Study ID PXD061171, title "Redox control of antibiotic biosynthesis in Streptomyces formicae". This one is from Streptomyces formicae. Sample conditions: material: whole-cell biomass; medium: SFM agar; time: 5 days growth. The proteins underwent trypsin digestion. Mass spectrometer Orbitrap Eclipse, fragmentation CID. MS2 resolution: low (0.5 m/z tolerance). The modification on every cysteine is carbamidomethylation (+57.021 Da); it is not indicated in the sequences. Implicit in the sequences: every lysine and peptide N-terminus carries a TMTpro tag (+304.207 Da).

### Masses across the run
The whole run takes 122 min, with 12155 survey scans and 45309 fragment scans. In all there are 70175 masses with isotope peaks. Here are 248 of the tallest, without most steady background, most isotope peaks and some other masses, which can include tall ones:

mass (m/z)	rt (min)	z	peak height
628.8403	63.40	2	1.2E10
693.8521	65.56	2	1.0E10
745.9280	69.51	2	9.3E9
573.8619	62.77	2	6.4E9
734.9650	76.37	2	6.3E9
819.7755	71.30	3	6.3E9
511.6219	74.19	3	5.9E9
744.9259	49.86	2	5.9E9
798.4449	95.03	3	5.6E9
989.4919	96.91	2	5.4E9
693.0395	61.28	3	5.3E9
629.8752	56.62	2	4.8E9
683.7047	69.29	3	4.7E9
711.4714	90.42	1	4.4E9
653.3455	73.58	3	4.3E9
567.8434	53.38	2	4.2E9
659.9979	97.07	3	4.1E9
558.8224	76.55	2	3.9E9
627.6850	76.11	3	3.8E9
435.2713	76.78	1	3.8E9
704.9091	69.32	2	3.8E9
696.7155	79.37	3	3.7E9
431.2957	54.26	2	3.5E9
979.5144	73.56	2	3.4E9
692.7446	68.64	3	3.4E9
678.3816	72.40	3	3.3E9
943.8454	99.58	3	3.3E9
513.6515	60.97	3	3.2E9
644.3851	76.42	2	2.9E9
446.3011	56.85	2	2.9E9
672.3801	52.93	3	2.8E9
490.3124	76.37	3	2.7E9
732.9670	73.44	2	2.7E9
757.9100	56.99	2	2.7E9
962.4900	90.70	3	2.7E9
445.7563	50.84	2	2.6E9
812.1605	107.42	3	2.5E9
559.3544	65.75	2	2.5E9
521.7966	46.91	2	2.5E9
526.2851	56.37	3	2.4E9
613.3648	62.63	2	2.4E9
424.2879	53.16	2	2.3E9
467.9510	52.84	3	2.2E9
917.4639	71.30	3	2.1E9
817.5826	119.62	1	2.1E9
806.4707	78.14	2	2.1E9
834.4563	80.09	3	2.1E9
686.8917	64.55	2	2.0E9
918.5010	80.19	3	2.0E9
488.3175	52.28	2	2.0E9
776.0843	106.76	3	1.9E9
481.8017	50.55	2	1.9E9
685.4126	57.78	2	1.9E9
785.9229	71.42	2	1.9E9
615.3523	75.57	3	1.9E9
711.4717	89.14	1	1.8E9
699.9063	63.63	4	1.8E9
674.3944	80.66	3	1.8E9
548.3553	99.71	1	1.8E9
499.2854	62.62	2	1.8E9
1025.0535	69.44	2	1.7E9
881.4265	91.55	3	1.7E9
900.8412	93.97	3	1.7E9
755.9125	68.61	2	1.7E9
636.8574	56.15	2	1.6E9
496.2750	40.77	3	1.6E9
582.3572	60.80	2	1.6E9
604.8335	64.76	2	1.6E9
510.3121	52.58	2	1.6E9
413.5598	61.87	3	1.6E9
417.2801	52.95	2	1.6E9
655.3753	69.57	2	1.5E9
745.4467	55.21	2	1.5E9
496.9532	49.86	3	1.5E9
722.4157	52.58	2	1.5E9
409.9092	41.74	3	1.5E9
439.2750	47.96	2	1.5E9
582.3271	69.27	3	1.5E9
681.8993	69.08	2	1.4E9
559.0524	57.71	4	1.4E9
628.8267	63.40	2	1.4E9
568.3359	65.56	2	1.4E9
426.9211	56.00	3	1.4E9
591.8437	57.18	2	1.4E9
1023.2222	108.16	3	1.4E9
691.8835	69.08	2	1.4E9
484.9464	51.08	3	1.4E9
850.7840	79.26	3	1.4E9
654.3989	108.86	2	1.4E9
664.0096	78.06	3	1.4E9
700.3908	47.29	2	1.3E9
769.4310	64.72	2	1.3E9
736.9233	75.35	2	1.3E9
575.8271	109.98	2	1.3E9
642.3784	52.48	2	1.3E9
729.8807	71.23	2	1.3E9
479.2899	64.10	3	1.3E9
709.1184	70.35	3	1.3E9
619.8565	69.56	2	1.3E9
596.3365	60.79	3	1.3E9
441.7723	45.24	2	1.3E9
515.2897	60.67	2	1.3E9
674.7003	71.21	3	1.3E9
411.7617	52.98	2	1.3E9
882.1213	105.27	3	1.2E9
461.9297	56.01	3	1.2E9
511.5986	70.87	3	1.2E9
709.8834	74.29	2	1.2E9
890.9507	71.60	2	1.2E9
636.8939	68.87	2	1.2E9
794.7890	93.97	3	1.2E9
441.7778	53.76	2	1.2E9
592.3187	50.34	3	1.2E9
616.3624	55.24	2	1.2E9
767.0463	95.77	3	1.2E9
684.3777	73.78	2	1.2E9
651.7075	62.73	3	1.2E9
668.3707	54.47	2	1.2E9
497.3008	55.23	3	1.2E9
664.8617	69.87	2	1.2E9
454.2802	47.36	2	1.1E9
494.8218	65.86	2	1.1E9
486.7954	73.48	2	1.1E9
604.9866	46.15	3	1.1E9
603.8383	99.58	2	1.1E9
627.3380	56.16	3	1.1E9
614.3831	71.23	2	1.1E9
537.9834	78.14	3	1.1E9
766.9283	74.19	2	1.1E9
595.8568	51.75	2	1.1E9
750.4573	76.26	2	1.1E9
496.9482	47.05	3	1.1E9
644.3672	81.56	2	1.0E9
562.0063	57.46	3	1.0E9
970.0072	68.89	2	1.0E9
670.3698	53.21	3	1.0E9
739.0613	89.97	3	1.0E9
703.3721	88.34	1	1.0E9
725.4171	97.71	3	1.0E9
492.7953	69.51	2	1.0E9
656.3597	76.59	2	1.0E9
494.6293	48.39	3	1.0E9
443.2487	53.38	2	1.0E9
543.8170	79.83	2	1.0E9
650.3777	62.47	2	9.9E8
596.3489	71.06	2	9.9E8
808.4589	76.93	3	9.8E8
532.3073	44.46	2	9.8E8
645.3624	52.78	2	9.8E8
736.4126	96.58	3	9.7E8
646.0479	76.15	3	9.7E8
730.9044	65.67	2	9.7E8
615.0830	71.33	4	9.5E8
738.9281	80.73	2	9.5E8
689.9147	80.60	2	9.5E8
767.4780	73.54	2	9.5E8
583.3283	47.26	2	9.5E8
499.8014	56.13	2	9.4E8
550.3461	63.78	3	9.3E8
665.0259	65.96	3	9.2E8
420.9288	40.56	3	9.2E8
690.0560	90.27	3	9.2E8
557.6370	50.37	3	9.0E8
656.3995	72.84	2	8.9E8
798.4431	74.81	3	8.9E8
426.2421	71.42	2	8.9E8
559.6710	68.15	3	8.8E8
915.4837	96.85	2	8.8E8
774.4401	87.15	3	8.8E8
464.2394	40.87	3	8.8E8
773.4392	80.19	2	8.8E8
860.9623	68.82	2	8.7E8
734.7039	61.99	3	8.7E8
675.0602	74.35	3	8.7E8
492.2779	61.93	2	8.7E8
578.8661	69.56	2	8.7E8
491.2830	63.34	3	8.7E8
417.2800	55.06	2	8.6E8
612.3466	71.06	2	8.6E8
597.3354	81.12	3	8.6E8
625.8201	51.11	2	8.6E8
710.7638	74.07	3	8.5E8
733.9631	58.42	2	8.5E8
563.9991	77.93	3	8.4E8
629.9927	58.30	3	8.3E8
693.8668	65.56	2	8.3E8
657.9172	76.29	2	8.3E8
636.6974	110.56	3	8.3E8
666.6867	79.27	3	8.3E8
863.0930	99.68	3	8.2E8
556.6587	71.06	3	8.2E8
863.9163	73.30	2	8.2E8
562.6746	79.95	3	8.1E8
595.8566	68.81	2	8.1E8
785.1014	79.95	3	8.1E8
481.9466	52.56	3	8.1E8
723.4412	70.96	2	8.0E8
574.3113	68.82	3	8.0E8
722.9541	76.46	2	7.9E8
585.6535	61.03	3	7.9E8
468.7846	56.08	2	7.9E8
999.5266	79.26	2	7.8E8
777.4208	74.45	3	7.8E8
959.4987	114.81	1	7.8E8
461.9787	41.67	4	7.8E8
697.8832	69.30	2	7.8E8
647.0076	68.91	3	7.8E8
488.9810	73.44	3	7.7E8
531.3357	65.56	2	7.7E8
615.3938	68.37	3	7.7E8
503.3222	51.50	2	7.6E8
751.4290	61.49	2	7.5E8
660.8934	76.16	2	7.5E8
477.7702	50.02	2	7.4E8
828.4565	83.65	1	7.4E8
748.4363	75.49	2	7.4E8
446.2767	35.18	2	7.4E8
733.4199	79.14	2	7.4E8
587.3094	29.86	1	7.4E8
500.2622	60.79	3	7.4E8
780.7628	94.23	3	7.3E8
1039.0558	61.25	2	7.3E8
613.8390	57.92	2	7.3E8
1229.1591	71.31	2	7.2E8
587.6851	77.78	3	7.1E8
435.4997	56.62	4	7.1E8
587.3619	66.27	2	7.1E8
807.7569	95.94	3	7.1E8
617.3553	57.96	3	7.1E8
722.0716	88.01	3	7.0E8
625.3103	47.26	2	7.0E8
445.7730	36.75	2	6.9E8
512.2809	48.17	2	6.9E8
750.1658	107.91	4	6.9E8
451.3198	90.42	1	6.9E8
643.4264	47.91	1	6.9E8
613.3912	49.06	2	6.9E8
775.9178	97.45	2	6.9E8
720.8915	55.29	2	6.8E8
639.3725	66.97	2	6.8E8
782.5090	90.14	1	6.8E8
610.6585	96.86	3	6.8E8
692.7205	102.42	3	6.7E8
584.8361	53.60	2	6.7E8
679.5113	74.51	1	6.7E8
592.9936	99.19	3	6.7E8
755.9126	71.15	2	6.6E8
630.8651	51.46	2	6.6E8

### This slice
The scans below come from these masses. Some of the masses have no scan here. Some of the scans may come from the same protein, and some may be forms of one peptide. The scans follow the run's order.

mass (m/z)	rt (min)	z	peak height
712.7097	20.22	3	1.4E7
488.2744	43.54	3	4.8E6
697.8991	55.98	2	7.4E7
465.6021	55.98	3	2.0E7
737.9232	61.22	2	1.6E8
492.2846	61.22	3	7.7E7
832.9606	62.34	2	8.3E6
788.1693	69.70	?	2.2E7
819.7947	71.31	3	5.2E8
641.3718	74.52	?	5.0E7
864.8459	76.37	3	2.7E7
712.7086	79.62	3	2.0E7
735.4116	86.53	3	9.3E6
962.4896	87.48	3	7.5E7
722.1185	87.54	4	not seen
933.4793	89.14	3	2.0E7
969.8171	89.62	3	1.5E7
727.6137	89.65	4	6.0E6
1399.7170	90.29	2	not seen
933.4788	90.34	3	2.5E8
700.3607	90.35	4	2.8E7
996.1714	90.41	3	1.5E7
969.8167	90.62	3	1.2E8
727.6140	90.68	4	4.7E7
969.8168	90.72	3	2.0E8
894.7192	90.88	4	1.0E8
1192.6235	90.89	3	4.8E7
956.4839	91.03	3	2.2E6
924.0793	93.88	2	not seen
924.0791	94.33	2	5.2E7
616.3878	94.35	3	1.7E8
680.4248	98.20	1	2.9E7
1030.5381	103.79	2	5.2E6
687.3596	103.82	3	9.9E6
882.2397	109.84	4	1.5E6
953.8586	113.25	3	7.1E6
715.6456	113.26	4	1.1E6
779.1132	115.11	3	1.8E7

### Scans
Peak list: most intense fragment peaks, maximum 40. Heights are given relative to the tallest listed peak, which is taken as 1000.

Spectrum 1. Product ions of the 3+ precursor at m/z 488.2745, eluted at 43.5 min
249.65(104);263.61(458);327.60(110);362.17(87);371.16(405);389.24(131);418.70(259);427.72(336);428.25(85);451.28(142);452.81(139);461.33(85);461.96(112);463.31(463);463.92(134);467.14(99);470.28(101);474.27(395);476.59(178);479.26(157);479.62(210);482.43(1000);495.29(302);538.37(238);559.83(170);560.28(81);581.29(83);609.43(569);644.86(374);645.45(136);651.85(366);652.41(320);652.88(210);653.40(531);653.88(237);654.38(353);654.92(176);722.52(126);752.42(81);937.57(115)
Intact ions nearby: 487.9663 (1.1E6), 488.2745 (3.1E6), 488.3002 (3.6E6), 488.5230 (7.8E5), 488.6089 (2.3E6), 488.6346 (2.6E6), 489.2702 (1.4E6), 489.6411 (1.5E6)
Possible sequences:
- RHLYDEVAR: very strong, 98%
Explained peaks: precursor-H2O+++ (482.43), b7++ (609.43), y4+ (474.27), b8++ (644.86), b5++ (495.29), b6++ (559.83), b1+ (461.33), b2-NH3+ (581.29), y6+ (752.42)

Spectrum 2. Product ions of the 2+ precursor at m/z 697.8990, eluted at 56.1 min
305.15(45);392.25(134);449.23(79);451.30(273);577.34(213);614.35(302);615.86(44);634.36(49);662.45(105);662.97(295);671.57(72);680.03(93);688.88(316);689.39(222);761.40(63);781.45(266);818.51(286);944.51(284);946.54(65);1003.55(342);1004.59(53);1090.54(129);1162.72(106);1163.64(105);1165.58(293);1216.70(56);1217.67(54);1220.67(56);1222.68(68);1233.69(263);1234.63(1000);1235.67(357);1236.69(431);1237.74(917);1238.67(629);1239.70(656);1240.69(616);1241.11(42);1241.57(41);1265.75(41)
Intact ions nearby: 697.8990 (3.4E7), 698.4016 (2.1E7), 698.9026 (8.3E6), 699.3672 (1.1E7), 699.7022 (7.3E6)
Possible sequences:
- SGQGFYK: very strong, 99%
Explained peaks: y6+ (1003.55), precursor-H2O++ (688.88), y2+ (614.35), y4+ (818.51), b6+ (944.51), y1+ (451.30), b5+ (781.45), b3+ (577.34), b1+ (392.25), b2+ (449.23), y5+ (946.54), y3+ (761.40), y6+ isotope (1004.59), b4+ (634.36)

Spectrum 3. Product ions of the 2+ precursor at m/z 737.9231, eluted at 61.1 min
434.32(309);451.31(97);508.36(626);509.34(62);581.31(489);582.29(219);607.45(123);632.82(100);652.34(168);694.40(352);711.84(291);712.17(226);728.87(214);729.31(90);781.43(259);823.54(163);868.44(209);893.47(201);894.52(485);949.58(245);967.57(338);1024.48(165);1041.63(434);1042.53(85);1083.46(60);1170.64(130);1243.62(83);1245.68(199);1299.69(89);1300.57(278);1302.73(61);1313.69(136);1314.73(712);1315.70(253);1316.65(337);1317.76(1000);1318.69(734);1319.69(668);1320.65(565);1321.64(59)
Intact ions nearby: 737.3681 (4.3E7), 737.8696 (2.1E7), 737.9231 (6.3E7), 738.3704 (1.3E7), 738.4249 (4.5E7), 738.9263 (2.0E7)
Possible sequences:
- EFAESVGK: very strong, 99%
Explained peaks: y2+ (508.36), b2+ (581.31), y6+ (894.52), y7+ (1041.63), y4+ (694.40), b6+ (967.57), b1+ (434.32), b4+ (781.43), b6-H2O+ (949.58), b2+ isotope (582.29), precursor-H2O++ (728.87), b5+ (868.44), b3+ (652.34), b7+ (1024.48), y5+ (823.54), y3+ (607.45), y1+ (451.31), y7+ isotope (1042.53), y2+ isotope (509.34)

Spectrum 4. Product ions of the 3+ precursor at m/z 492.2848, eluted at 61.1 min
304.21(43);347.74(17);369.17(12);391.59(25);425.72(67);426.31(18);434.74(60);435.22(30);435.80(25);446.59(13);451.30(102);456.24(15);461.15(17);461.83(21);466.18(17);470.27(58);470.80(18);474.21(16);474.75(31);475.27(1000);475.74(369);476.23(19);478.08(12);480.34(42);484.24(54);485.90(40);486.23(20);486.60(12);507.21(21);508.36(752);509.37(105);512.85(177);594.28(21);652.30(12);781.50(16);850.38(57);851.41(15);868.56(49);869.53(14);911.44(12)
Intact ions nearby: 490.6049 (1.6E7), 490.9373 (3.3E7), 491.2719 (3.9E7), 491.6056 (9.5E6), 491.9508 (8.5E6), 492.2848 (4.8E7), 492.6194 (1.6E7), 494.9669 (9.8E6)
Same neutral mass as scan 3, in a different charge state and at about the same time. Recurring here: scan 3's b5+, y1+ and y2+.
Possible sequences:
- EFAESVGK: very strong, 99%
Explained peaks: b6-H2O++ (475.27), y2+ (508.36), y2+ isotope (509.37), y1+ (451.30), b5++ (434.74), b6++ (484.24), b5+ (868.56), y3++ (304.21), b4++ (391.59), b5+ isotope (869.53)

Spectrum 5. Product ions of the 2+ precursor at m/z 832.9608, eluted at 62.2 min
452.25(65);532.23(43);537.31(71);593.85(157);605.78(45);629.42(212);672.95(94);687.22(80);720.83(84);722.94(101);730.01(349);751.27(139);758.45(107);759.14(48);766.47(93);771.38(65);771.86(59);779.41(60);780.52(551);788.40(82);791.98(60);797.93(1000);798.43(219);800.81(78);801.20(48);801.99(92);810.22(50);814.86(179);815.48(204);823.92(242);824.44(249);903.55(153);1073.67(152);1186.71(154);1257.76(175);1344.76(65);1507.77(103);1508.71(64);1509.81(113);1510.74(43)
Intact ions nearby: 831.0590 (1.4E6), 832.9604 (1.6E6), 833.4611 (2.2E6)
Possible sequences:
- LVRDDAVLASNTS: very strong, 99%
Explained peaks: b12++ (780.52), b11++ (730.01), precursor-H2O++ (823.92), b9++ (629.42), b9+ (1257.76), b8++ (593.85), b8+ (1186.71), b5+ (903.55), b7+ (1073.67), b10++ (672.95), b4+ (788.40), b7++ (537.31), b4-NH3+ (771.38), b10+ (1344.76)

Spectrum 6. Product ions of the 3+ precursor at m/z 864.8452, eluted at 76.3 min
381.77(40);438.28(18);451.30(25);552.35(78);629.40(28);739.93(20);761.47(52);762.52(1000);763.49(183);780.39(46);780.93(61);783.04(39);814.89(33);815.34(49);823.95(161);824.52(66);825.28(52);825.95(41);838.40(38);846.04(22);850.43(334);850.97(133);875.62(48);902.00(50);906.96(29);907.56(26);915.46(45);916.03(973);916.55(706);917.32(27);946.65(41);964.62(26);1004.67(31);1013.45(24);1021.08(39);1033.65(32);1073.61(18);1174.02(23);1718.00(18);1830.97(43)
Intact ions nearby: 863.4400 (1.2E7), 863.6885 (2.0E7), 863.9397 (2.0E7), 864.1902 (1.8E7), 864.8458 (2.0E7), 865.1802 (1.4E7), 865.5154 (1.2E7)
Against scan 5, this peptide measures about 927.61 Da heavier. Shared peaks include scan 5's b7+, b9++ and b12++. Shifted by that mass: scan 5's b5+ to 1830.97 (b15+ here).
Possible sequences:
- LVRDDAVLASNTSAIPITK: very strong, 99%
Explained peaks: y4+ (762.52), b15++ (916.03), b14-H2O++ (850.43), y4+ isotope (763.49), b13++ (823.95), y2+ (552.35), b12++ (780.93), y5+ (875.62), b15+ (1830.97), y6+ (946.65), y4++ (381.77), b17++ (1021.08), b13-H2O++ (814.89), y7+ (1033.65), b15-H2O++ (906.96), b9++ (629.40), b16++ (964.62), y1+ (451.30), b7+ (1073.61), b14+ (1718.00)

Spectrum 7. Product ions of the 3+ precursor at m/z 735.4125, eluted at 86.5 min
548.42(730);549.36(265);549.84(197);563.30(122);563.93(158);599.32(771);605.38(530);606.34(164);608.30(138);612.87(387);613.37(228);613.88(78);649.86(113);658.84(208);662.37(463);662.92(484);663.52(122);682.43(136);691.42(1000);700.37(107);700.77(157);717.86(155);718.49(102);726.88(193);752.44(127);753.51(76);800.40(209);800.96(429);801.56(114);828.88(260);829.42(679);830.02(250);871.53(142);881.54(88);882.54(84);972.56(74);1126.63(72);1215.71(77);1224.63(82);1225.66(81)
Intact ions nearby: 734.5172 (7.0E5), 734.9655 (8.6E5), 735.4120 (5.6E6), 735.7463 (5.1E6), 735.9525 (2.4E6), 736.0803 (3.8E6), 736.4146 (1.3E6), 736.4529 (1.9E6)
Possible sequences:
- GTSGNSFVAVVEFGPK: strong, 90%
Explained peaks: y2+ (548.42), b14++ (829.42), y3+ (605.38), b11++ (662.37), b10++ (612.87), y2+ isotope (549.36), b13++ (800.40), b12++ (726.88), y3+ isotope (606.34), b12-H2O++ (717.86), y14++ (871.53), y4+ (752.44), b9++ (563.30), y5+ (881.54), b10+ (1224.63), y4+ isotope (753.51)

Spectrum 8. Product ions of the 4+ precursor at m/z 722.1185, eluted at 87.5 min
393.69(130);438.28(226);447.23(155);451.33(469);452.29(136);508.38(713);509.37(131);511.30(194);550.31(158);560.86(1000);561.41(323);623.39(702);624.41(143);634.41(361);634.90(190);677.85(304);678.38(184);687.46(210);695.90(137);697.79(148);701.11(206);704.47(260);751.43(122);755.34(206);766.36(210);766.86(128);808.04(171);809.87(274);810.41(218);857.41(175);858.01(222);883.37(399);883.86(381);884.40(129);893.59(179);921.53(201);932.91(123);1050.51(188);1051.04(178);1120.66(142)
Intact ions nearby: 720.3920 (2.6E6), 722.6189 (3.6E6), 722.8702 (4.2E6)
Possible sequences:
- SLTSSIQVFSDDTDLDAYDGK: very strong, 99%
Explained peaks: b8++ (560.86), y2+ (508.38), y3+ (623.39), y1+ (451.33), y13++ (883.37), b9++ (634.41), b10++ (677.85), y12++ (809.87), y11++ (766.36), b17++ (1050.51), b6+ (893.59), y5+ (857.41), y3+ isotope (624.41), b8+ (1120.66), y1+ isotope (452.29), y2+ isotope (509.37), y14++ (932.91)

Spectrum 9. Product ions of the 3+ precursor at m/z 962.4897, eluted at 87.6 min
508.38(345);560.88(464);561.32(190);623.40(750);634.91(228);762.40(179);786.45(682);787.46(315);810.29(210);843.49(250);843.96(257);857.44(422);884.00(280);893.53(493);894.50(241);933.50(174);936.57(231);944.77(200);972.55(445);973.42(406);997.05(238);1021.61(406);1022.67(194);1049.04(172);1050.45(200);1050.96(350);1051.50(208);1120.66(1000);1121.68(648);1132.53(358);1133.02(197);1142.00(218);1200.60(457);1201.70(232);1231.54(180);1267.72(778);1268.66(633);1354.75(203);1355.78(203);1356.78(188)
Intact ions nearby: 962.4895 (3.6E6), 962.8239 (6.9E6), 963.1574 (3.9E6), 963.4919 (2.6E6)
The same neutral mass as scan 8, at another charge and at about the same time. Recurring here: that scan's b6+, b8+, b17++, y2+, y3+, y5+ and y12++.
Possible sequences:
- SLTSSIQVFSDDTDLDAYDGK: very strong, 99%
Explained peaks: b8+ (1120.66), b9+ (1267.72), y3+ (623.40), y4+ (786.45), b8+ isotope (1121.68), b9+ isotope (1268.66), b6+ (893.53), y8+ (1200.60), y6+ (972.55), y5+ (857.44), b7+ (1021.61), b18++ (1132.53), b17++ (1050.96), y2+ (508.38), y4+ isotope (787.46), b13++ (843.49), b6+ isotope (894.50), y15++ (997.05), y8+ isotope (1201.70), y12++ (810.29), b10+ (1354.75), b10+ isotope (1355.78), b7+ isotope (1022.67), b5-H2O+ (762.40)

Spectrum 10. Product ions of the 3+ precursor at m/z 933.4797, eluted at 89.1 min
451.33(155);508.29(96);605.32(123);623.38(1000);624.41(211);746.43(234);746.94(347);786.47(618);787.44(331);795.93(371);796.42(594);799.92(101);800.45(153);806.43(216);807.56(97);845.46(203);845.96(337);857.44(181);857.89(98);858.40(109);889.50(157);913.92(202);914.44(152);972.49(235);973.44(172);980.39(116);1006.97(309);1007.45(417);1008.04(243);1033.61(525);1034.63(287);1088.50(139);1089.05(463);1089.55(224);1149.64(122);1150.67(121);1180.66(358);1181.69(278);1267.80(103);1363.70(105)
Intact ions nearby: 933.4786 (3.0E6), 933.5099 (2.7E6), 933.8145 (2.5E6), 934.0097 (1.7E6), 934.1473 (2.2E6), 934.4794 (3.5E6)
Compared with scan 8, the neutral mass is about 87.03 Da lighter. Shared peaks include that scan's y1+, y2+, y3+ and y5+. Shifted by that mass, divided by the ion's charge: scan 8's b6+ to 806.43 (b5+ here), b8+ to 1033.61 (b7+ here), b17++ to 1007.45 (b16++ here).
Possible sequences:
- LTSSIQVFSDDTDLDAYDGK: very strong, 99%
Explained peaks: y3+ (623.38), y4+ (786.47), b7+ (1033.61), b16++ (1007.45), b8+ (1180.66), y4+ isotope (787.44), b7+ isotope (1034.63), b8+ isotope (1181.69), y6+ (972.49), b5+ (806.43), y3+ isotope (624.41), b14++ (913.92), y5+ (857.44), y6+ isotope (973.44), y1+ (451.33), y3-H2O+ (605.32), b9+ (1267.80), b12++ (799.92), b13++ (857.89), b5+ isotope (807.56), y2+ (508.29)

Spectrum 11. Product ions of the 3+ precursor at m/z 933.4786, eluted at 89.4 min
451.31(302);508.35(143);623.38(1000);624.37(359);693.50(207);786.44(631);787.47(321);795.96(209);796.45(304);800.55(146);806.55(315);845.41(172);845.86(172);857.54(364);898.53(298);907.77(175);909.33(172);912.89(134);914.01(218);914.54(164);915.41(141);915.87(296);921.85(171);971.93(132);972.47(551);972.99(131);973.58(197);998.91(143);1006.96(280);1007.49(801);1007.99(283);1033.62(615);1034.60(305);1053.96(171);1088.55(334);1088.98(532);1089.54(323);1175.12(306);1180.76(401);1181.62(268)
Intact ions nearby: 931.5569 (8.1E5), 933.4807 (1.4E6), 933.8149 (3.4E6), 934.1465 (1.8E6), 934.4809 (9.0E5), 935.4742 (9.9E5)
Same precursor as scan 10 and at about the same time. The peaks in common include that scan's b8+, b14++, b16++, y1+, y2+, y3+, y4+ and y6+.
Possible sequences:
- LTSSIQVFSDDTDLDAYDGK: very strong, 99%
Explained peaks: y3+ (623.38), b16++ (1007.49), y4+ (786.44), b7+ (1033.62), y6+ (972.47), b17++ (1088.98), b8+ (1180.76), y5+ or b13++ (857.54), y3+ isotope (624.37), y4+ isotope (787.47), b5+ (806.55), b7+ isotope (1034.60), y1+ (451.31), b8+ isotope (1181.62), b14++ (914.01), b4+ (693.50), y16++ (1053.96), y2+ (508.35), b15++ (971.93)

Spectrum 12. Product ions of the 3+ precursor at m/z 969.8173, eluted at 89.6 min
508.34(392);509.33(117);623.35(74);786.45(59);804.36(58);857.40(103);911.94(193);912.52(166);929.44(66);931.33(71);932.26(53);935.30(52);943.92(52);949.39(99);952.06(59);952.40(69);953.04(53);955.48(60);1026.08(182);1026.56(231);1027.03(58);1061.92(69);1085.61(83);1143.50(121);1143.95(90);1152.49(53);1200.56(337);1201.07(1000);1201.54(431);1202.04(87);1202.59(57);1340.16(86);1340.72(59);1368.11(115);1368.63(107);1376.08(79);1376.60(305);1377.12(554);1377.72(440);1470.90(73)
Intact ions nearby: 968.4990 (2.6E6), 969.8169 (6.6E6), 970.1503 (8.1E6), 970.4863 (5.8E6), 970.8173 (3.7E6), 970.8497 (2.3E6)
Possible sequences:
- SLTSSIQVFSDDTDLDAYDGK plus a sodium ion in place of a proton (+21.982 Da), site not determined: weak, 40%
- none of these: weak, 60%
Explained peaks: y2+ (508.34), y8+ (1200.56), b14++ (911.94), b16++ (1026.08), b18++ (1143.50), y2+ isotope (509.33), y5+ (857.40), y7+ (1085.61), y3+ (623.35), y6-NH3+ (955.48), y4+ (786.45), b12++ (804.36), y14++ (943.92)

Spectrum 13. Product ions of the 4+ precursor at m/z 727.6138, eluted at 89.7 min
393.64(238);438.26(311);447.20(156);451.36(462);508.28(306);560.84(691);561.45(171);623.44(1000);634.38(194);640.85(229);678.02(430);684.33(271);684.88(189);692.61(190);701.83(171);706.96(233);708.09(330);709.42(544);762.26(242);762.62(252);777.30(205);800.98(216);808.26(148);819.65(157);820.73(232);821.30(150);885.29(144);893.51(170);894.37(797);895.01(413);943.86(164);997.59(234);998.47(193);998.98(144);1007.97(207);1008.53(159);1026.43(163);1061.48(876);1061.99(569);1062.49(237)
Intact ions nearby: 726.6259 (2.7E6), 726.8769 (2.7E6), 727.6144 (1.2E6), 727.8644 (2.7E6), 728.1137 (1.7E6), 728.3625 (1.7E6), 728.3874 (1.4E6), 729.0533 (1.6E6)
Possible sequences:
- SLTSSIQVFSDDTDLDAYDGK, carrying a sodium ion in place of a proton (+21.982 Da) at an undetermined site: weak, 40%
- none of these: weak, 60%
Explained peaks: y3+ (623.44), b17++ (1061.48), y13++ (894.37), y1+ (451.36), b10++ (678.02), y2+ (508.28), y15++ (1007.97), y11++ (777.30), b6+ (893.51), y14++ (943.86), b16++ (1026.43), y12++ (821.30)

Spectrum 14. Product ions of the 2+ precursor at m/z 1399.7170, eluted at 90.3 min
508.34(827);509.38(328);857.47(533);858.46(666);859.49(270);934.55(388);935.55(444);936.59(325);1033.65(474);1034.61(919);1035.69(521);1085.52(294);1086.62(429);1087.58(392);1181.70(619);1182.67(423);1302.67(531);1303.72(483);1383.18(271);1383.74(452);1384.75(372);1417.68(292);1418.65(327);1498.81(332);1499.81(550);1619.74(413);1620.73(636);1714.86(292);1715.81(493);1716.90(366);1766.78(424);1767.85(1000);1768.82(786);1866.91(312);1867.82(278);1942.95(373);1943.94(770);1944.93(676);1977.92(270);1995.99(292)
Same neutral mass as scan 10, at another charge. Shared peaks include scan 10's b7+, y2+ and y5+.
Possible sequences:
- LTSSIQVFSDDTDLDAYDGK: strong, 90%
Explained peaks: y2+ (508.34), y5+ (857.47), b7+ (1033.65), b6+ (934.55), y2+ isotope (509.38), y7+ (1085.52), b16-NH3+ (1995.99)

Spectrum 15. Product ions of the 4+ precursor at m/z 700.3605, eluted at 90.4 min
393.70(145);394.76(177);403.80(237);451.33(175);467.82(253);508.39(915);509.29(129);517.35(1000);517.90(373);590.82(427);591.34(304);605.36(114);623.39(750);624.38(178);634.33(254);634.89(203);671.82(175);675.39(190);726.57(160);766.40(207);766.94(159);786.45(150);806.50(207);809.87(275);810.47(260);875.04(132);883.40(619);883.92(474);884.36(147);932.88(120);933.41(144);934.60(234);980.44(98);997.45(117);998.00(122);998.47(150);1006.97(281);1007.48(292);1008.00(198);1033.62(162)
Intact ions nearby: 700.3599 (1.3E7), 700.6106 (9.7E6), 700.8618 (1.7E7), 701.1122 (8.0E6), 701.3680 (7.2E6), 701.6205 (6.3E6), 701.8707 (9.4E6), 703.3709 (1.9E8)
Same neutral mass as scan 11, at another charge. Recurring here: that scan's b5+, b7+, b16++, y1+, y2+, y3+ and y4+.
Possible sequences:
- LTSSIQVFSDDTDLDAYDGK: strong, 90%
Explained peaks: b7++ (517.35), y2+ (508.39), y3+ (623.39), y13++ (883.40), b8++ (590.82), b16++ (1007.48), y12++ (809.87), b6+ (934.60), b5+ (806.50), y11++ (766.40), b4-H2O+ (675.39), y3+ isotope (624.38), y1+ (451.33), b7+ (1033.62), y4+ (786.45), y4++ (393.70), y2+ isotope (509.29), b16-H2O++ (998.00), y14++ (932.88), y15++ (997.45), y3-H2O+ (605.36)

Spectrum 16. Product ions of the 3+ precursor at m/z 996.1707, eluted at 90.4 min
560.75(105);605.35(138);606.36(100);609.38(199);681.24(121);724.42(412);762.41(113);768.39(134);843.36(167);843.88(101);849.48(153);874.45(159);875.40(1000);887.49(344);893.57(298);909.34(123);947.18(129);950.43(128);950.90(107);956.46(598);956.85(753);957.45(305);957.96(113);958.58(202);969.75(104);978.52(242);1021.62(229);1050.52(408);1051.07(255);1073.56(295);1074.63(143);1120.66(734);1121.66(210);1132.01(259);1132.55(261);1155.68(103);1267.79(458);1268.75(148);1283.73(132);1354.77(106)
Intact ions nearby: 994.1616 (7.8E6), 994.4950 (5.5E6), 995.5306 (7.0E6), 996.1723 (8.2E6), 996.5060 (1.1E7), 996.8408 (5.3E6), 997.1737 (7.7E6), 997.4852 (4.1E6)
Against scan 9, this peptide measures about 101.04 Da heavier. Recurring here: scan 9's b6+, b7+, b8+, b9+, b10+, b13++, b17++ and b18++. Shifted by that mass: that scan's y2+ to 609.38 (y3+ here), y3+ to 724.42 (y4+ here), y4+ to 887.49 (y5+ here), y5+ to 958.58 (y6+ here), y6+ to 1073.56 (y7+ here).
Possible sequences:
- SLTSSIQVFSDDTDLDAYDGKT: very strong, 99%
Explained peaks: b8+ (1120.66), b9+ (1267.79), y4+ (724.42), b17++ (1050.52), y5+ (887.49), b6+ (893.57), y7+ (1073.56), b18++ (1132.55), b7+ (1021.62), b8+ isotope (1121.66), y6+ (958.58), y3+ (609.38), b13++ (843.36), b9+ isotope (1268.75), y7+ isotope (1074.63), y9-H2O+ (1283.73), b5-H2O+ (762.41), b10+ (1354.77)

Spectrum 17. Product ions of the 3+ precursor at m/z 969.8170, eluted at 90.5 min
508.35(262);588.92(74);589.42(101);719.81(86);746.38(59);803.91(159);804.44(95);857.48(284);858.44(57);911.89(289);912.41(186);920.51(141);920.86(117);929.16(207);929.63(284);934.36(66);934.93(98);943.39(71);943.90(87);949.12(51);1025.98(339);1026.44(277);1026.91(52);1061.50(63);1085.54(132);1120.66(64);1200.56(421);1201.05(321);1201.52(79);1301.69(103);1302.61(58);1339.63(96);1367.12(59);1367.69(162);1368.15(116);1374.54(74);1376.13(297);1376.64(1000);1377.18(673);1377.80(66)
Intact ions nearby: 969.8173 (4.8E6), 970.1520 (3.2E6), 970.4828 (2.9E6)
Possible sequences:
- SLTSSIQVFSDDTDLDAYDGK + a sodium ion in place of a proton (+21.982 Da) (site open): weak, 40%
- none of these: weak, 60%
Explained peaks: b16++ (1025.98), b19++ (1201.05), b14++ (911.89), y5+ (857.48), y2+ (508.35), b12++ (803.91), y7+ (1085.54), y9+ (1301.69), y14-H2O++ (934.93), y14++ (943.90), y10++ (719.81), b8+ (1120.66), b17++ (1061.50), y9+ isotope (1302.61), y5+ isotope (858.44)

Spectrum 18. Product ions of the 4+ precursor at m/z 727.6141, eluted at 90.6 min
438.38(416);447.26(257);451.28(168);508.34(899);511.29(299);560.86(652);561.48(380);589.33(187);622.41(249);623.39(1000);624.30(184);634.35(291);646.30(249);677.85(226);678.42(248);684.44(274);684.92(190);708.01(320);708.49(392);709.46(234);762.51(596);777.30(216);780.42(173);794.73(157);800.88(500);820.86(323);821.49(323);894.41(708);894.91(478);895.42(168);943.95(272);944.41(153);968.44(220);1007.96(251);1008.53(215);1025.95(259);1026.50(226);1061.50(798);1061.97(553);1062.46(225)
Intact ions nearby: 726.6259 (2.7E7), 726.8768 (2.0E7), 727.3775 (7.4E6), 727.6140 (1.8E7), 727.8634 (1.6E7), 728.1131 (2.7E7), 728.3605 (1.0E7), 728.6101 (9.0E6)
Relative to scan 9, the neutral mass is about 21.98 Da heavier. The peaks in common include scan 9's y2+ and y3+. Moved by the same mass, divided by the ion's charge: scan 9's b17++ to 1061.50, y12++ to 820.86, y15++ to 1007.96.
Possible sequences:
- SLTSSIQVFSDDTDLDAYDGK + a sodium ion in place of a proton (+21.982 Da) (site open): strong, 90%
Explained peaks: y3+ (623.39), y2+ (508.34), b17++ (1061.50), y13++ (894.41), y12++ (820.86), y14++ (943.95), b16++ (1025.95), y15++ (1007.96), b10++ (677.85), b15++ (968.44), y11++ (777.30), y3+ isotope (624.30), b5+ (780.42), y1+ (451.28)

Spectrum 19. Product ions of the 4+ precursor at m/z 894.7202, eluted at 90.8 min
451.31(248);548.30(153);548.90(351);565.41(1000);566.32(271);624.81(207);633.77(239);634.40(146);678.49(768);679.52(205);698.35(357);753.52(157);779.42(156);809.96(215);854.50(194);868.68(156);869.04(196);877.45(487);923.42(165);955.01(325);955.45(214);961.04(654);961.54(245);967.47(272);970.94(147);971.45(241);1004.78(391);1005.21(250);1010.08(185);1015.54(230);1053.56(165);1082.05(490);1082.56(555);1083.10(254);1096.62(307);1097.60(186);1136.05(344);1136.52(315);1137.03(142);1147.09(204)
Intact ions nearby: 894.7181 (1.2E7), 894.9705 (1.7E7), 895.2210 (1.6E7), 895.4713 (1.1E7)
Possible sequences:
- YADVTLESTEGSNDTAAQIGQVETLINK: strong, 90%
Explained peaks: y2+ (565.41), y3+ (678.49), y18++ (1082.56), b19++ (1136.05), b7+ (1096.62), b6+ (967.47), y2+ isotope (566.32), y1+ (451.31), b17++ (1015.54), y3+ isotope (679.52), y19++ (1147.09), b5+ (854.50), b7+ isotope (1097.60), y16++ (1010.08), y17++ (1053.56), b4+ (753.52), b12++ (779.42), b16-H2O++ (970.94)

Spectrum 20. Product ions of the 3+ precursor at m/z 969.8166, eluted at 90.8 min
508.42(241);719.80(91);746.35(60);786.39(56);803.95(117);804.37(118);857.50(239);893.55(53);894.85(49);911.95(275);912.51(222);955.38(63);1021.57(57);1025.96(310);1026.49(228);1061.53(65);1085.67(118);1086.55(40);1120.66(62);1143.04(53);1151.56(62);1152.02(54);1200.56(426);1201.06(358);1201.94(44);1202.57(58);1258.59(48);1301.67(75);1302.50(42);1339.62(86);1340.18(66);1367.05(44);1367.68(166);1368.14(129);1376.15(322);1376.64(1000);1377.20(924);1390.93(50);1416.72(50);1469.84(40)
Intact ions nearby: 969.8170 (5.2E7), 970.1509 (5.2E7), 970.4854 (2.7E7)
The same neutral mass as scan 18, in a different charge state and at about the same time. A modification may sit on another residue here, which would move the fragments between the two sites. Shared peaks include that scan's b16++, b17++ and y2+.
Possible sequences:
- SLTSSIQVFSDDTDLDAYDGK plus a sodium ion in place of a proton (+21.982 Da), site not determined: strong, 90%
Explained peaks: y8+ (1200.56), b16++ (1025.96), b14++ (911.95), y2+ (508.42), y5+ (857.50), y7+ (1085.67), b12++ (804.37), y10++ (719.80), y9+ (1301.67), b17++ (1061.53), b8+ (1120.66), y18++ (1151.56), b7+ (1021.57), y4+ (786.39), b6+ (893.55), y20++ (1258.59), y9+ isotope (1302.50), b11+ (1469.84), y7+ isotope (1086.55)

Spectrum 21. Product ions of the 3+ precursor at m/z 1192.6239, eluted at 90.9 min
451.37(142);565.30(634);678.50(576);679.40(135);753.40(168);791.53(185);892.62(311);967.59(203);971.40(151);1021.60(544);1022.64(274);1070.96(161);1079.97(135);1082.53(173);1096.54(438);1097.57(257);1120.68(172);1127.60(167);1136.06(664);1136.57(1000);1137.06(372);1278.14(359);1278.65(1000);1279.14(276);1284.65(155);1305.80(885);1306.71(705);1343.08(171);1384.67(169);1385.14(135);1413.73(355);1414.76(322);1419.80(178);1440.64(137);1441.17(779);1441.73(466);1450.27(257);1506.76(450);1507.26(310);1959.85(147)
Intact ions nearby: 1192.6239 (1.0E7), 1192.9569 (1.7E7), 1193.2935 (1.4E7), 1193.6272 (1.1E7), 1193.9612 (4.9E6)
Same neutral mass as scan 19, at another charge and at about the same time. The peaks in common include that scan's b4+, b6+, b7+, b19++, y1+, y2+, y3+ and y18++.
Possible sequences:
- YADVTLESTEGSNDTAAQIGQVETLINK: strong, 90%
Explained peaks: y9+ (1305.80), y9+ isotope (1306.71), b19++ (1136.06), y2+ (565.30), y3+ (678.50), y6+ (1021.60), b7+ (1096.54), b22++ (1278.14), b10+ (1413.73), b10+ isotope (1414.76), y5+ (892.62), y6+ isotope (1022.64), b7+ isotope (1097.57), b6+ (967.59), y4+ (791.53), y18++ (1082.53), y7+ (1120.68), b23++ (1343.08), b24-H2O++ or b24-NH3++ (1384.67), b4+ (753.40), b18-H2O++ or b18-NH3++ (1070.96), b9+ (1284.65), b16-H2O++ or b16-NH3++ (971.40), y1+ (451.37), b25-H2O++ (1440.64), b18++ (1079.97), y3+ isotope (679.40)

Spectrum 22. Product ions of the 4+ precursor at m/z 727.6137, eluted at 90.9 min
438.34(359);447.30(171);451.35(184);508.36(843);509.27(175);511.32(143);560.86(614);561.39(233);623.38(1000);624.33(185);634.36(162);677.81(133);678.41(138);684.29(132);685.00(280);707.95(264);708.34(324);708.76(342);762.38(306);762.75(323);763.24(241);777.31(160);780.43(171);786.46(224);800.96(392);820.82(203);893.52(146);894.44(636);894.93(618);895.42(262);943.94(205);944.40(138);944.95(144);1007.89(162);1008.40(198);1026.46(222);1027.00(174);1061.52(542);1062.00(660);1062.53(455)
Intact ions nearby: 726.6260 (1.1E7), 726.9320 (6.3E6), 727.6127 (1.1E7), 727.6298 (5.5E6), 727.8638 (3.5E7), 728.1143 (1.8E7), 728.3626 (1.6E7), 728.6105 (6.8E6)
The same precursor as scan 18 and at about the same time. Shared peaks include scan 18's y1+, y2+, y3+, y11++, y12++, y13++, y14++ and y15++.
Possible sequences:
- SLTSSIQVFSDDTDLDAYDGK and a sodium ion in place of a proton (+21.982 Da), position not fixed by the fragments: strong, 90%
Explained peaks: y3+ (623.38), y2+ (508.36), b17++ (1062.00), y13++ (894.44), y10++ (708.76), y4+ (786.46), b16++ (1026.46), y14++ (943.94), y12++ (820.82), y15++ (1008.40), y3+ isotope (624.33), y1+ (451.35), y2+ isotope (509.27), b5+ (780.43), y11++ (777.31), b6+ (893.52), b10++ (677.81)

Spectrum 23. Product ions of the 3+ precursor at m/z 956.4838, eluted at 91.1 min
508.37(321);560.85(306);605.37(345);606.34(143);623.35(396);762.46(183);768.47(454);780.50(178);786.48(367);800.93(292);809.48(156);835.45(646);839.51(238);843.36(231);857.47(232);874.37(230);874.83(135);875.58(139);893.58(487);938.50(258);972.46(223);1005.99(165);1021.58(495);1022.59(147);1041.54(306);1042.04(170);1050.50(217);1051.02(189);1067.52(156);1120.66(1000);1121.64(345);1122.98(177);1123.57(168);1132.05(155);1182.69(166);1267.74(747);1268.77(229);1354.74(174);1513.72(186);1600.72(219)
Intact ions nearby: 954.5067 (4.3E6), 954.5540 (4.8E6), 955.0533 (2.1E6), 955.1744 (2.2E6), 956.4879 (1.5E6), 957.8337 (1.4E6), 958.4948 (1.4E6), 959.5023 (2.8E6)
Possible sequences:
- SLTSSIQVFSDDTD(-18.01)LDAYDGK: weak, 45%
- SLTSSIQVFSDDTDLD(-18.01)AYDGK: very weak, 20%
- SLTSSIQVFSDDT(-18.01)DLDAYDGK: very weak, 10%
- none of these: very weak, 25%
Too few site-determining ions to place the modification firmly.
Explained peaks (first sequence): b8+ (1120.66), b9+ (1267.74), b7+ (1021.58), b6+ (893.58), y4-H2O+ (768.47), y3+ (623.35), y4+ (786.48), b8+ isotope (1121.64), y3-H2O+ (605.37), y2+ (508.37), b17++ (1041.54), b8++ (560.85), y12++ (800.93), y5-H2O+ (839.51), y5+ (857.47), b13++ (843.36), y13++ (874.37), b9+ isotope (1268.77), y6+ (972.46), y12+ (1600.72), y11+ (1513.72), b5-H2O+ (762.46), b5+ (780.50), b10+ (1354.74), y8+ (1182.69), b16++ (1005.99), y7-H2O+ (1067.52), b7+ isotope (1022.59)

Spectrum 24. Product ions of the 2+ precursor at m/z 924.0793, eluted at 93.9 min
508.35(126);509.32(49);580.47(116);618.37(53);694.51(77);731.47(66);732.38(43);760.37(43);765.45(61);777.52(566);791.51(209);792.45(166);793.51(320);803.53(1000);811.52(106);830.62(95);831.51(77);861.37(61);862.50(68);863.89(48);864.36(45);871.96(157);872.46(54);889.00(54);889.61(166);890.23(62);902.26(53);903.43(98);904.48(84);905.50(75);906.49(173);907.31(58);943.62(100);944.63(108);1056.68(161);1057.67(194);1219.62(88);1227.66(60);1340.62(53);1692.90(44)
Possible sequences:
- VDVLVILPADGK: strong, 90%
Explained peaks: y5+ (791.51), b7+ (1056.68), y2+ (508.35), b6+ (943.62), b5+ (830.62), y4+ (694.51), b4+ (731.47), b3+ (618.37)

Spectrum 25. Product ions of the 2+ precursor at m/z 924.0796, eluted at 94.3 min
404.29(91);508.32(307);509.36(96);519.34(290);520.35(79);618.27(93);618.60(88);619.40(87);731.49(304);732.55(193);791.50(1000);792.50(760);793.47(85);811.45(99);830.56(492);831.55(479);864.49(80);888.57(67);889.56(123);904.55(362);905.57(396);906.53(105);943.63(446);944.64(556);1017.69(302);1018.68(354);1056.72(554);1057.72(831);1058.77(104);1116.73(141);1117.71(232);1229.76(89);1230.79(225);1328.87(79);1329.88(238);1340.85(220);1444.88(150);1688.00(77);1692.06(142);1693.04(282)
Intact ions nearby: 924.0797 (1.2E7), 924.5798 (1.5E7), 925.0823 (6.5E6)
The same precursor as scan 24 and at about the same time. Recurring here: that scan's b3+, b4+, b5+, b6+, b7+, y2+ and y5+.
Possible sequences:
- VDVLVILPADGK: very strong, 99%
Explained peaks: y5+ (791.50), b7+ (1056.72), b5+ (830.56), b6+ (943.63), y6+ (904.55), y2+ (508.32), b4+ (731.49), y7+ (1017.69), b2+ (519.34), y8+ (1116.73), b3+ (618.27), b1+ (404.29), y9+ (1229.76), b2+ isotope (520.35), y10+ (1328.87)

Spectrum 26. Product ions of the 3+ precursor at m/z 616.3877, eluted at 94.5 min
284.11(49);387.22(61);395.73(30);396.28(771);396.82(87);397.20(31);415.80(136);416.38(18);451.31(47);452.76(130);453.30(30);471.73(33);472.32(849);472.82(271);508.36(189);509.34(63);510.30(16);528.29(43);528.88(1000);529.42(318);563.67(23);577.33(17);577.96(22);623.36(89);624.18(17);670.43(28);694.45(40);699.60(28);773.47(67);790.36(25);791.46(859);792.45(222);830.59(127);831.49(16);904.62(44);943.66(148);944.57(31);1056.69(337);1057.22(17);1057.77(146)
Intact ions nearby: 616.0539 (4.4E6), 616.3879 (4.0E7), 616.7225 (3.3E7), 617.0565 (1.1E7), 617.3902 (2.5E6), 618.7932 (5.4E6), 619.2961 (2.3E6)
Same neutral mass as scan 24, in a different charge state. The peaks in common include scan 24's b5+, b6+, b7+, y2+, y4+ and y5+.
Possible sequences:
- VDVLVILPADGK: very strong, 99%
Explained peaks: b7++ (528.88), y5+ (791.46), b6++ (472.32), y5++ (396.28), b7+ (1056.69), y5+ isotope (792.45), y2+ (508.36), b6+ (943.66), b5++ (415.80), y6++ (452.76), b5+ (830.59), y3+ (623.36), y5-H2O+ (773.47), y1+ (451.31), y6+ (904.62), y4+ (694.45), b6+ isotope (944.57), b10++ (670.43), y3+ isotope (624.18), b5+ isotope (831.49)

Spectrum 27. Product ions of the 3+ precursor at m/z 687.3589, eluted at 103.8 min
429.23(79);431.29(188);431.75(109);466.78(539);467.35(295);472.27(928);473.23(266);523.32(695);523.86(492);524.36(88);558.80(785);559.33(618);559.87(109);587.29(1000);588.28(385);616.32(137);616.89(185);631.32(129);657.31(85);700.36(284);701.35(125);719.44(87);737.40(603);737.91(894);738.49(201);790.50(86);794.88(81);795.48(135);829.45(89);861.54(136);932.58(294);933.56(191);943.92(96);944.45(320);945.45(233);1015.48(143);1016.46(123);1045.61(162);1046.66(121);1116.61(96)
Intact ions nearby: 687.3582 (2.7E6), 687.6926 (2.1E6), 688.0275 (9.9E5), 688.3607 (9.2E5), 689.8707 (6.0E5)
Possible sequences:
- DWLAAALADELDPAER: very strong, 99%
Explained peaks: y5+ (587.29), y4+ (472.27), b8++ (558.80), b7++ (523.32), b11++ (737.40), b6++ (466.78), y5+ isotope (588.28), y8+ (944.45), b6+ (932.58), y6+ (700.36), y4+ isotope (473.23), y8+ isotope (945.45), b6+ isotope (933.56), b7+ (1045.61), y9+ (1015.48), b9++ (616.32), b5+ (861.54), y6+ isotope (701.35), b7+ isotope (1046.66), b8+ (1116.61), y7+ (829.45), b3+ (719.44), b4+ (790.50), b12++ (794.88)

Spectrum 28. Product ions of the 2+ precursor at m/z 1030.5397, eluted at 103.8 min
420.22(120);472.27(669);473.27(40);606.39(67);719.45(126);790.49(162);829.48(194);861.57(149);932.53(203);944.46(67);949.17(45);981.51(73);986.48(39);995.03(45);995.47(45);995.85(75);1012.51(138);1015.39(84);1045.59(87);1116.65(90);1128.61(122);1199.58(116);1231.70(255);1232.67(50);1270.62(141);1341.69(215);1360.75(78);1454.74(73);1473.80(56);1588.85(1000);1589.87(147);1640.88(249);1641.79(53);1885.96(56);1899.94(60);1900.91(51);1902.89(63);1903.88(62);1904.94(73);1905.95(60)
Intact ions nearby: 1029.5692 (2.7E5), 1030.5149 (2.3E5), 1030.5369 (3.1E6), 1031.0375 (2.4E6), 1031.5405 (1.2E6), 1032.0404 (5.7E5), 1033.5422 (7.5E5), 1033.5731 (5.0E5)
Same neutral mass as scan 27, in a different charge state and at about the same time. Recurring here: that scan's b5+, b6+, b7+, b8+, y4+, y7+, y8+ and y9+.
Possible sequences:
- DWLAAALADELDPAER: very strong, 99%
Explained peaks: b12+ (1588.85), y4+ (472.27), b9+ (1231.70), y15+ (1640.88), y13+ (1341.69), b6+ (932.53), y7+ (829.48), b4+ (790.49), b5+ (861.57), b12+ isotope (1589.87), y12+ (1270.62), b3+ (719.45), y10+ (1128.61), b1+ (420.22), y11+ (1199.58), b8+ (1116.65), b7+ (1045.59), y9+ (1015.39), b10+ (1360.75), y14+ (1454.74), y8+ (944.46), b2+ (606.39), b15+ (1885.96), b11+ (1473.80), y15+ isotope (1641.79), b9+ isotope (1232.67), y4+ isotope (473.27)

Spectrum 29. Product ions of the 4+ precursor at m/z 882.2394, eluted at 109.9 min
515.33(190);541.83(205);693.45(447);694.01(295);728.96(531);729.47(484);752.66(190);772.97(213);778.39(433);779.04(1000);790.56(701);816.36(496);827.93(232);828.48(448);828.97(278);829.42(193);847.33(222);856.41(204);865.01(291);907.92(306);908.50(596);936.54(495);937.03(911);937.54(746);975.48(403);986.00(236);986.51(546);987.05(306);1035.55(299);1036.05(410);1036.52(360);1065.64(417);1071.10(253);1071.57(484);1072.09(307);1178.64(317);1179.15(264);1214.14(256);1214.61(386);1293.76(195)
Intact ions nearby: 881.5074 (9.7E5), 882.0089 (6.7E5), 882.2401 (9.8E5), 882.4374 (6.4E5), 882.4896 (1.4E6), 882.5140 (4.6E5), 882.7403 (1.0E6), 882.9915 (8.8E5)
Possible sequences:
- VAAEGPLSAADVAVVGSALAEGLVAVHEAGVVHR: strong, 90%
Explained peaks: y19++ (936.54), y22++ (1071.57), y21++ (1036.05), y24++ (1178.64), y18++ (907.92), y16++ (828.97), y25++ (1214.14), y20++ (986.00), b8++ (515.33)

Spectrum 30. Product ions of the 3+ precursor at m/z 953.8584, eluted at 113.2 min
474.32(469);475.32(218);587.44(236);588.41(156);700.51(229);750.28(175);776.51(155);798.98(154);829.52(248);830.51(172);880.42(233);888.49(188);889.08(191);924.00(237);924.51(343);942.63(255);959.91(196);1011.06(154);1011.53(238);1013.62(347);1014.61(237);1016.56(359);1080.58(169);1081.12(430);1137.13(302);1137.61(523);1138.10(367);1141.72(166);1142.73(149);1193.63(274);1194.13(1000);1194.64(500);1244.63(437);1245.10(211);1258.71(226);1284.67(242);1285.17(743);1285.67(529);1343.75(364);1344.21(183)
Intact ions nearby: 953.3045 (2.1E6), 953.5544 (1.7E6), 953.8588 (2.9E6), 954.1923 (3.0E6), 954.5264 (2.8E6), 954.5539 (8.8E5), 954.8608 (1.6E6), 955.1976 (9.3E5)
Possible sequences:
- AVLTGPWEVTCAEGAALELITVVR: strong, 90%
Explained peaks: b20++ (1194.13), y4+ (474.32), b21++ (1244.63), y9+ (1013.62), y8+ (942.63), y7+ (829.52), b22-H2O++ (1284.67), b7-H2O+ (1011.53), b15++ (924.00), y9+ isotope (1014.61), y5+ (587.44), y6+ (700.51), b16++ (959.91), b14++ (888.49), y7+ isotope (830.51), b18++ (1080.58), y11+ (1141.72), y11+ isotope (1142.73)

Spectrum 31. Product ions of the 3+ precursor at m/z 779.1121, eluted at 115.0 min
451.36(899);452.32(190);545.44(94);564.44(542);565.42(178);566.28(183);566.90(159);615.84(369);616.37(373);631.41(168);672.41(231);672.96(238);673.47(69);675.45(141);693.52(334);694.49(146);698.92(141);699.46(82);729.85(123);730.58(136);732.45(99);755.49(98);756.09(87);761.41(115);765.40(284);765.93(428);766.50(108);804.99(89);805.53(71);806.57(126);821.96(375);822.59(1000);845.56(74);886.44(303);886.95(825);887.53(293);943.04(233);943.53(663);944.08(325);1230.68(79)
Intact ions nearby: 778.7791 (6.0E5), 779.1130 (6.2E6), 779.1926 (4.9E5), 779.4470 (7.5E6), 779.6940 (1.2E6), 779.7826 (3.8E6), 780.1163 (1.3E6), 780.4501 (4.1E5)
Possible sequences:
- TPEEVAEAVLDALELK: strong, 90%
Explained peaks: y1+ (451.36), b14++ (886.95), y2+ (564.44), b13++ (821.96), b9++ (615.84), y3+ (693.52), b12++ (765.40), b15++ (943.04), b10++ (672.41), y1+ isotope (452.32), b8++ (566.28), y2+ isotope (565.42), y3+ isotope (694.49), y3-H2O+ (675.45), y4+ (806.57), b4+ (761.41), b9+ (1230.68)

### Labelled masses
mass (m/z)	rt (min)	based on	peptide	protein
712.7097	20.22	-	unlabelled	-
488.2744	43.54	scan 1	RHLYDEVAR	aroK
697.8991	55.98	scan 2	SGQGFYK	3-hydroxybutyryl-CoA dehydrogenase, 3-hydroxyacyl-CoA dehydrogenase (A0A291QFE2)
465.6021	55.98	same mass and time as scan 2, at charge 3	SGQGFYK	3-hydroxybutyryl-CoA dehydrogenase, 3-hydroxyacyl-CoA dehydrogenase (A0A291QFE2)
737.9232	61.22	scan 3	EFAESVGK	3-hydroxybutyryl-CoA dehydrogenase, 3-hydroxyacyl-CoA dehydrogenase (A0A291QFE2)
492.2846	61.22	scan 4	EFAESVGK	3-hydroxybutyryl-CoA dehydrogenase, 3-hydroxyacyl-CoA dehydrogenase (A0A291QFE2)
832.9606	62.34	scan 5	LVRDDAVLASNTS	3-hydroxybutyryl-CoA dehydrogenase, 3-hydroxyacyl-CoA dehydrogenase (A0A291QFE2)
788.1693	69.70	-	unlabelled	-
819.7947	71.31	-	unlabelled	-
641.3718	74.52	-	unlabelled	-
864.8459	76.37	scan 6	LVRDDAVLASNTSAIPITK	3-hydroxybutyryl-CoA dehydrogenase, 3-hydroxyacyl-CoA dehydrogenase (A0A291QFE2)
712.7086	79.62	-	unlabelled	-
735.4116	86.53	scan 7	GTSGNSFVAVVEFGPK	Penicillin amidase family protein (A0A291Q1Z8)
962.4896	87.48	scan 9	SLTSSIQVFSDDTDLDAYDGK	Uncharacterized protein (A0A291QGE9)
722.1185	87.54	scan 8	SLTSSIQVFSDDTDLDAYDGK	Uncharacterized protein (A0A291QGE9)
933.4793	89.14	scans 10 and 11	LTSSIQVFSDDTDLDAYDGK	Uncharacterized protein (A0A291QGE9)
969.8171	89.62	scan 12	SLTSSIQVFSDDTDLDAYDGK with a sodium ion in place of a proton (+21.982 Da) (unlocalised) (only a guess)	Uncharacterized protein (A0A291QGE9), if the peptide is right
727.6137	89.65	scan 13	SLTSSIQVFSDDTDLDAYDGK + a sodium ion in place of a proton (+21.982 Da) (site open) (only a guess)	Uncharacterized protein (A0A291QGE9), if the peptide is right
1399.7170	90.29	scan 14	LTSSIQVFSDDTDLDAYDGK	Uncharacterized protein (A0A291QGE9)
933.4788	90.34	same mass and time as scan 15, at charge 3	LTSSIQVFSDDTDLDAYDGK	Uncharacterized protein (A0A291QGE9)
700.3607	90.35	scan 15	LTSSIQVFSDDTDLDAYDGK	Uncharacterized protein (A0A291QGE9)
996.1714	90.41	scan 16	SLTSSIQVFSDDTDLDAYDGKT	Uncharacterized protein (A0A291QGE9)
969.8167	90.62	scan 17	SLTSSIQVFSDDTDLDAYDGK with a sodium ion in place of a proton (+21.982 Da); the site is not settled (only a guess)	Uncharacterized protein (A0A291QGE9), if the peptide is right
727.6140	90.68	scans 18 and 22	SLTSSIQVFSDDTDLDAYDGK with a sodium ion in place of a proton (+21.982 Da) (unlocalised)	Uncharacterized protein (A0A291QGE9)
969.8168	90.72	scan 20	SLTSSIQVFSDDTDLDAYDGK and a sodium ion in place of a proton (+21.982 Da), position not fixed by the fragments	Uncharacterized protein (A0A291QGE9)
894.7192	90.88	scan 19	YADVTLESTEGSNDTAAQIGQVETLINK	Ribose ABC transporter, periplasmic ribose-binding protein RbsB (A0A291QKB2)
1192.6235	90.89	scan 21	YADVTLESTEGSNDTAAQIGQVETLINK	Ribose ABC transporter, periplasmic ribose-binding protein RbsB (A0A291QKB2)
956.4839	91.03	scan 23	SLTSSIQVFSDDTD(-18.01)LDAYDGK (only a guess)	Uncharacterized protein (A0A291QGE9), if the peptide is right
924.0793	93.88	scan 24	VDVLVILPADGK	Ribose ABC transporter, periplasmic ribose-binding protein RbsB (A0A291QKB2)
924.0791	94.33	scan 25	VDVLVILPADGK	Ribose ABC transporter, periplasmic ribose-binding protein RbsB (A0A291QKB2)
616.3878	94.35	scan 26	VDVLVILPADGK	Ribose ABC transporter, periplasmic ribose-binding protein RbsB (A0A291QKB2)
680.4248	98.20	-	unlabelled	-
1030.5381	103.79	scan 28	DWLAAALADELDPAER	Transcriptional regulator, MarR family (A0A291Q0U7)
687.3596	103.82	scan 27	DWLAAALADELDPAER	Transcriptional regulator, MarR family (A0A291Q0U7)
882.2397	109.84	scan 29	VAAEGPLSAADVAVVGSALAEGLVAVHEAGVVHR	Putative serine/threonine protein kinase (A0A291Q4C5)
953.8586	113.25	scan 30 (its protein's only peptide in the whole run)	AVLTGPWEVTCAEGAALELITVVR	Transcriptional regulator, AraC family (A0A291QE22) (rests on one peptide)
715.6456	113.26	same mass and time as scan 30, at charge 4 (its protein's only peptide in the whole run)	AVLTGPWEVTCAEGAALELITVVR	Transcriptional regulator, AraC family (A0A291QE22) (rests on one peptide)
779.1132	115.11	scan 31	TPEEVAEAVLDALELK	aroK

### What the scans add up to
- Scans 1 and 31: 2 peptides of Shikimate kinase (aroK, A0A291Q472). These scans cover residues 137-145 and 154-169 of its 171 residues.
- Scans 2, 3, 4, 5 and 6: 4 peptides of 3-hydroxybutyryl-CoA dehydrogenase, 3-hydroxyacyl-CoA dehydrogenase (KY5_5502, A0A291QFE2). These scans cover residues 106-124, 168-175 and 275-281 of its 282 residues.
- Scans 8, 9, 10, 11, 14, 15, 16, 18, 20 and 22: 3 peptides of Uncharacterized protein (KY5_5610, A0A291QGE9). These scans cover residues 6-27 of its 140 residues. Scans 12, 13, 17 and 23 may belong here too.
- Scans 19, 21, 24, 25 and 26: 2 peptides of Ribose ABC transporter, periplasmic ribose-binding protein RbsB (KY5_6928, A0A291QKB2). These scans cover residues 80-107 and 109-120 of its 346 residues.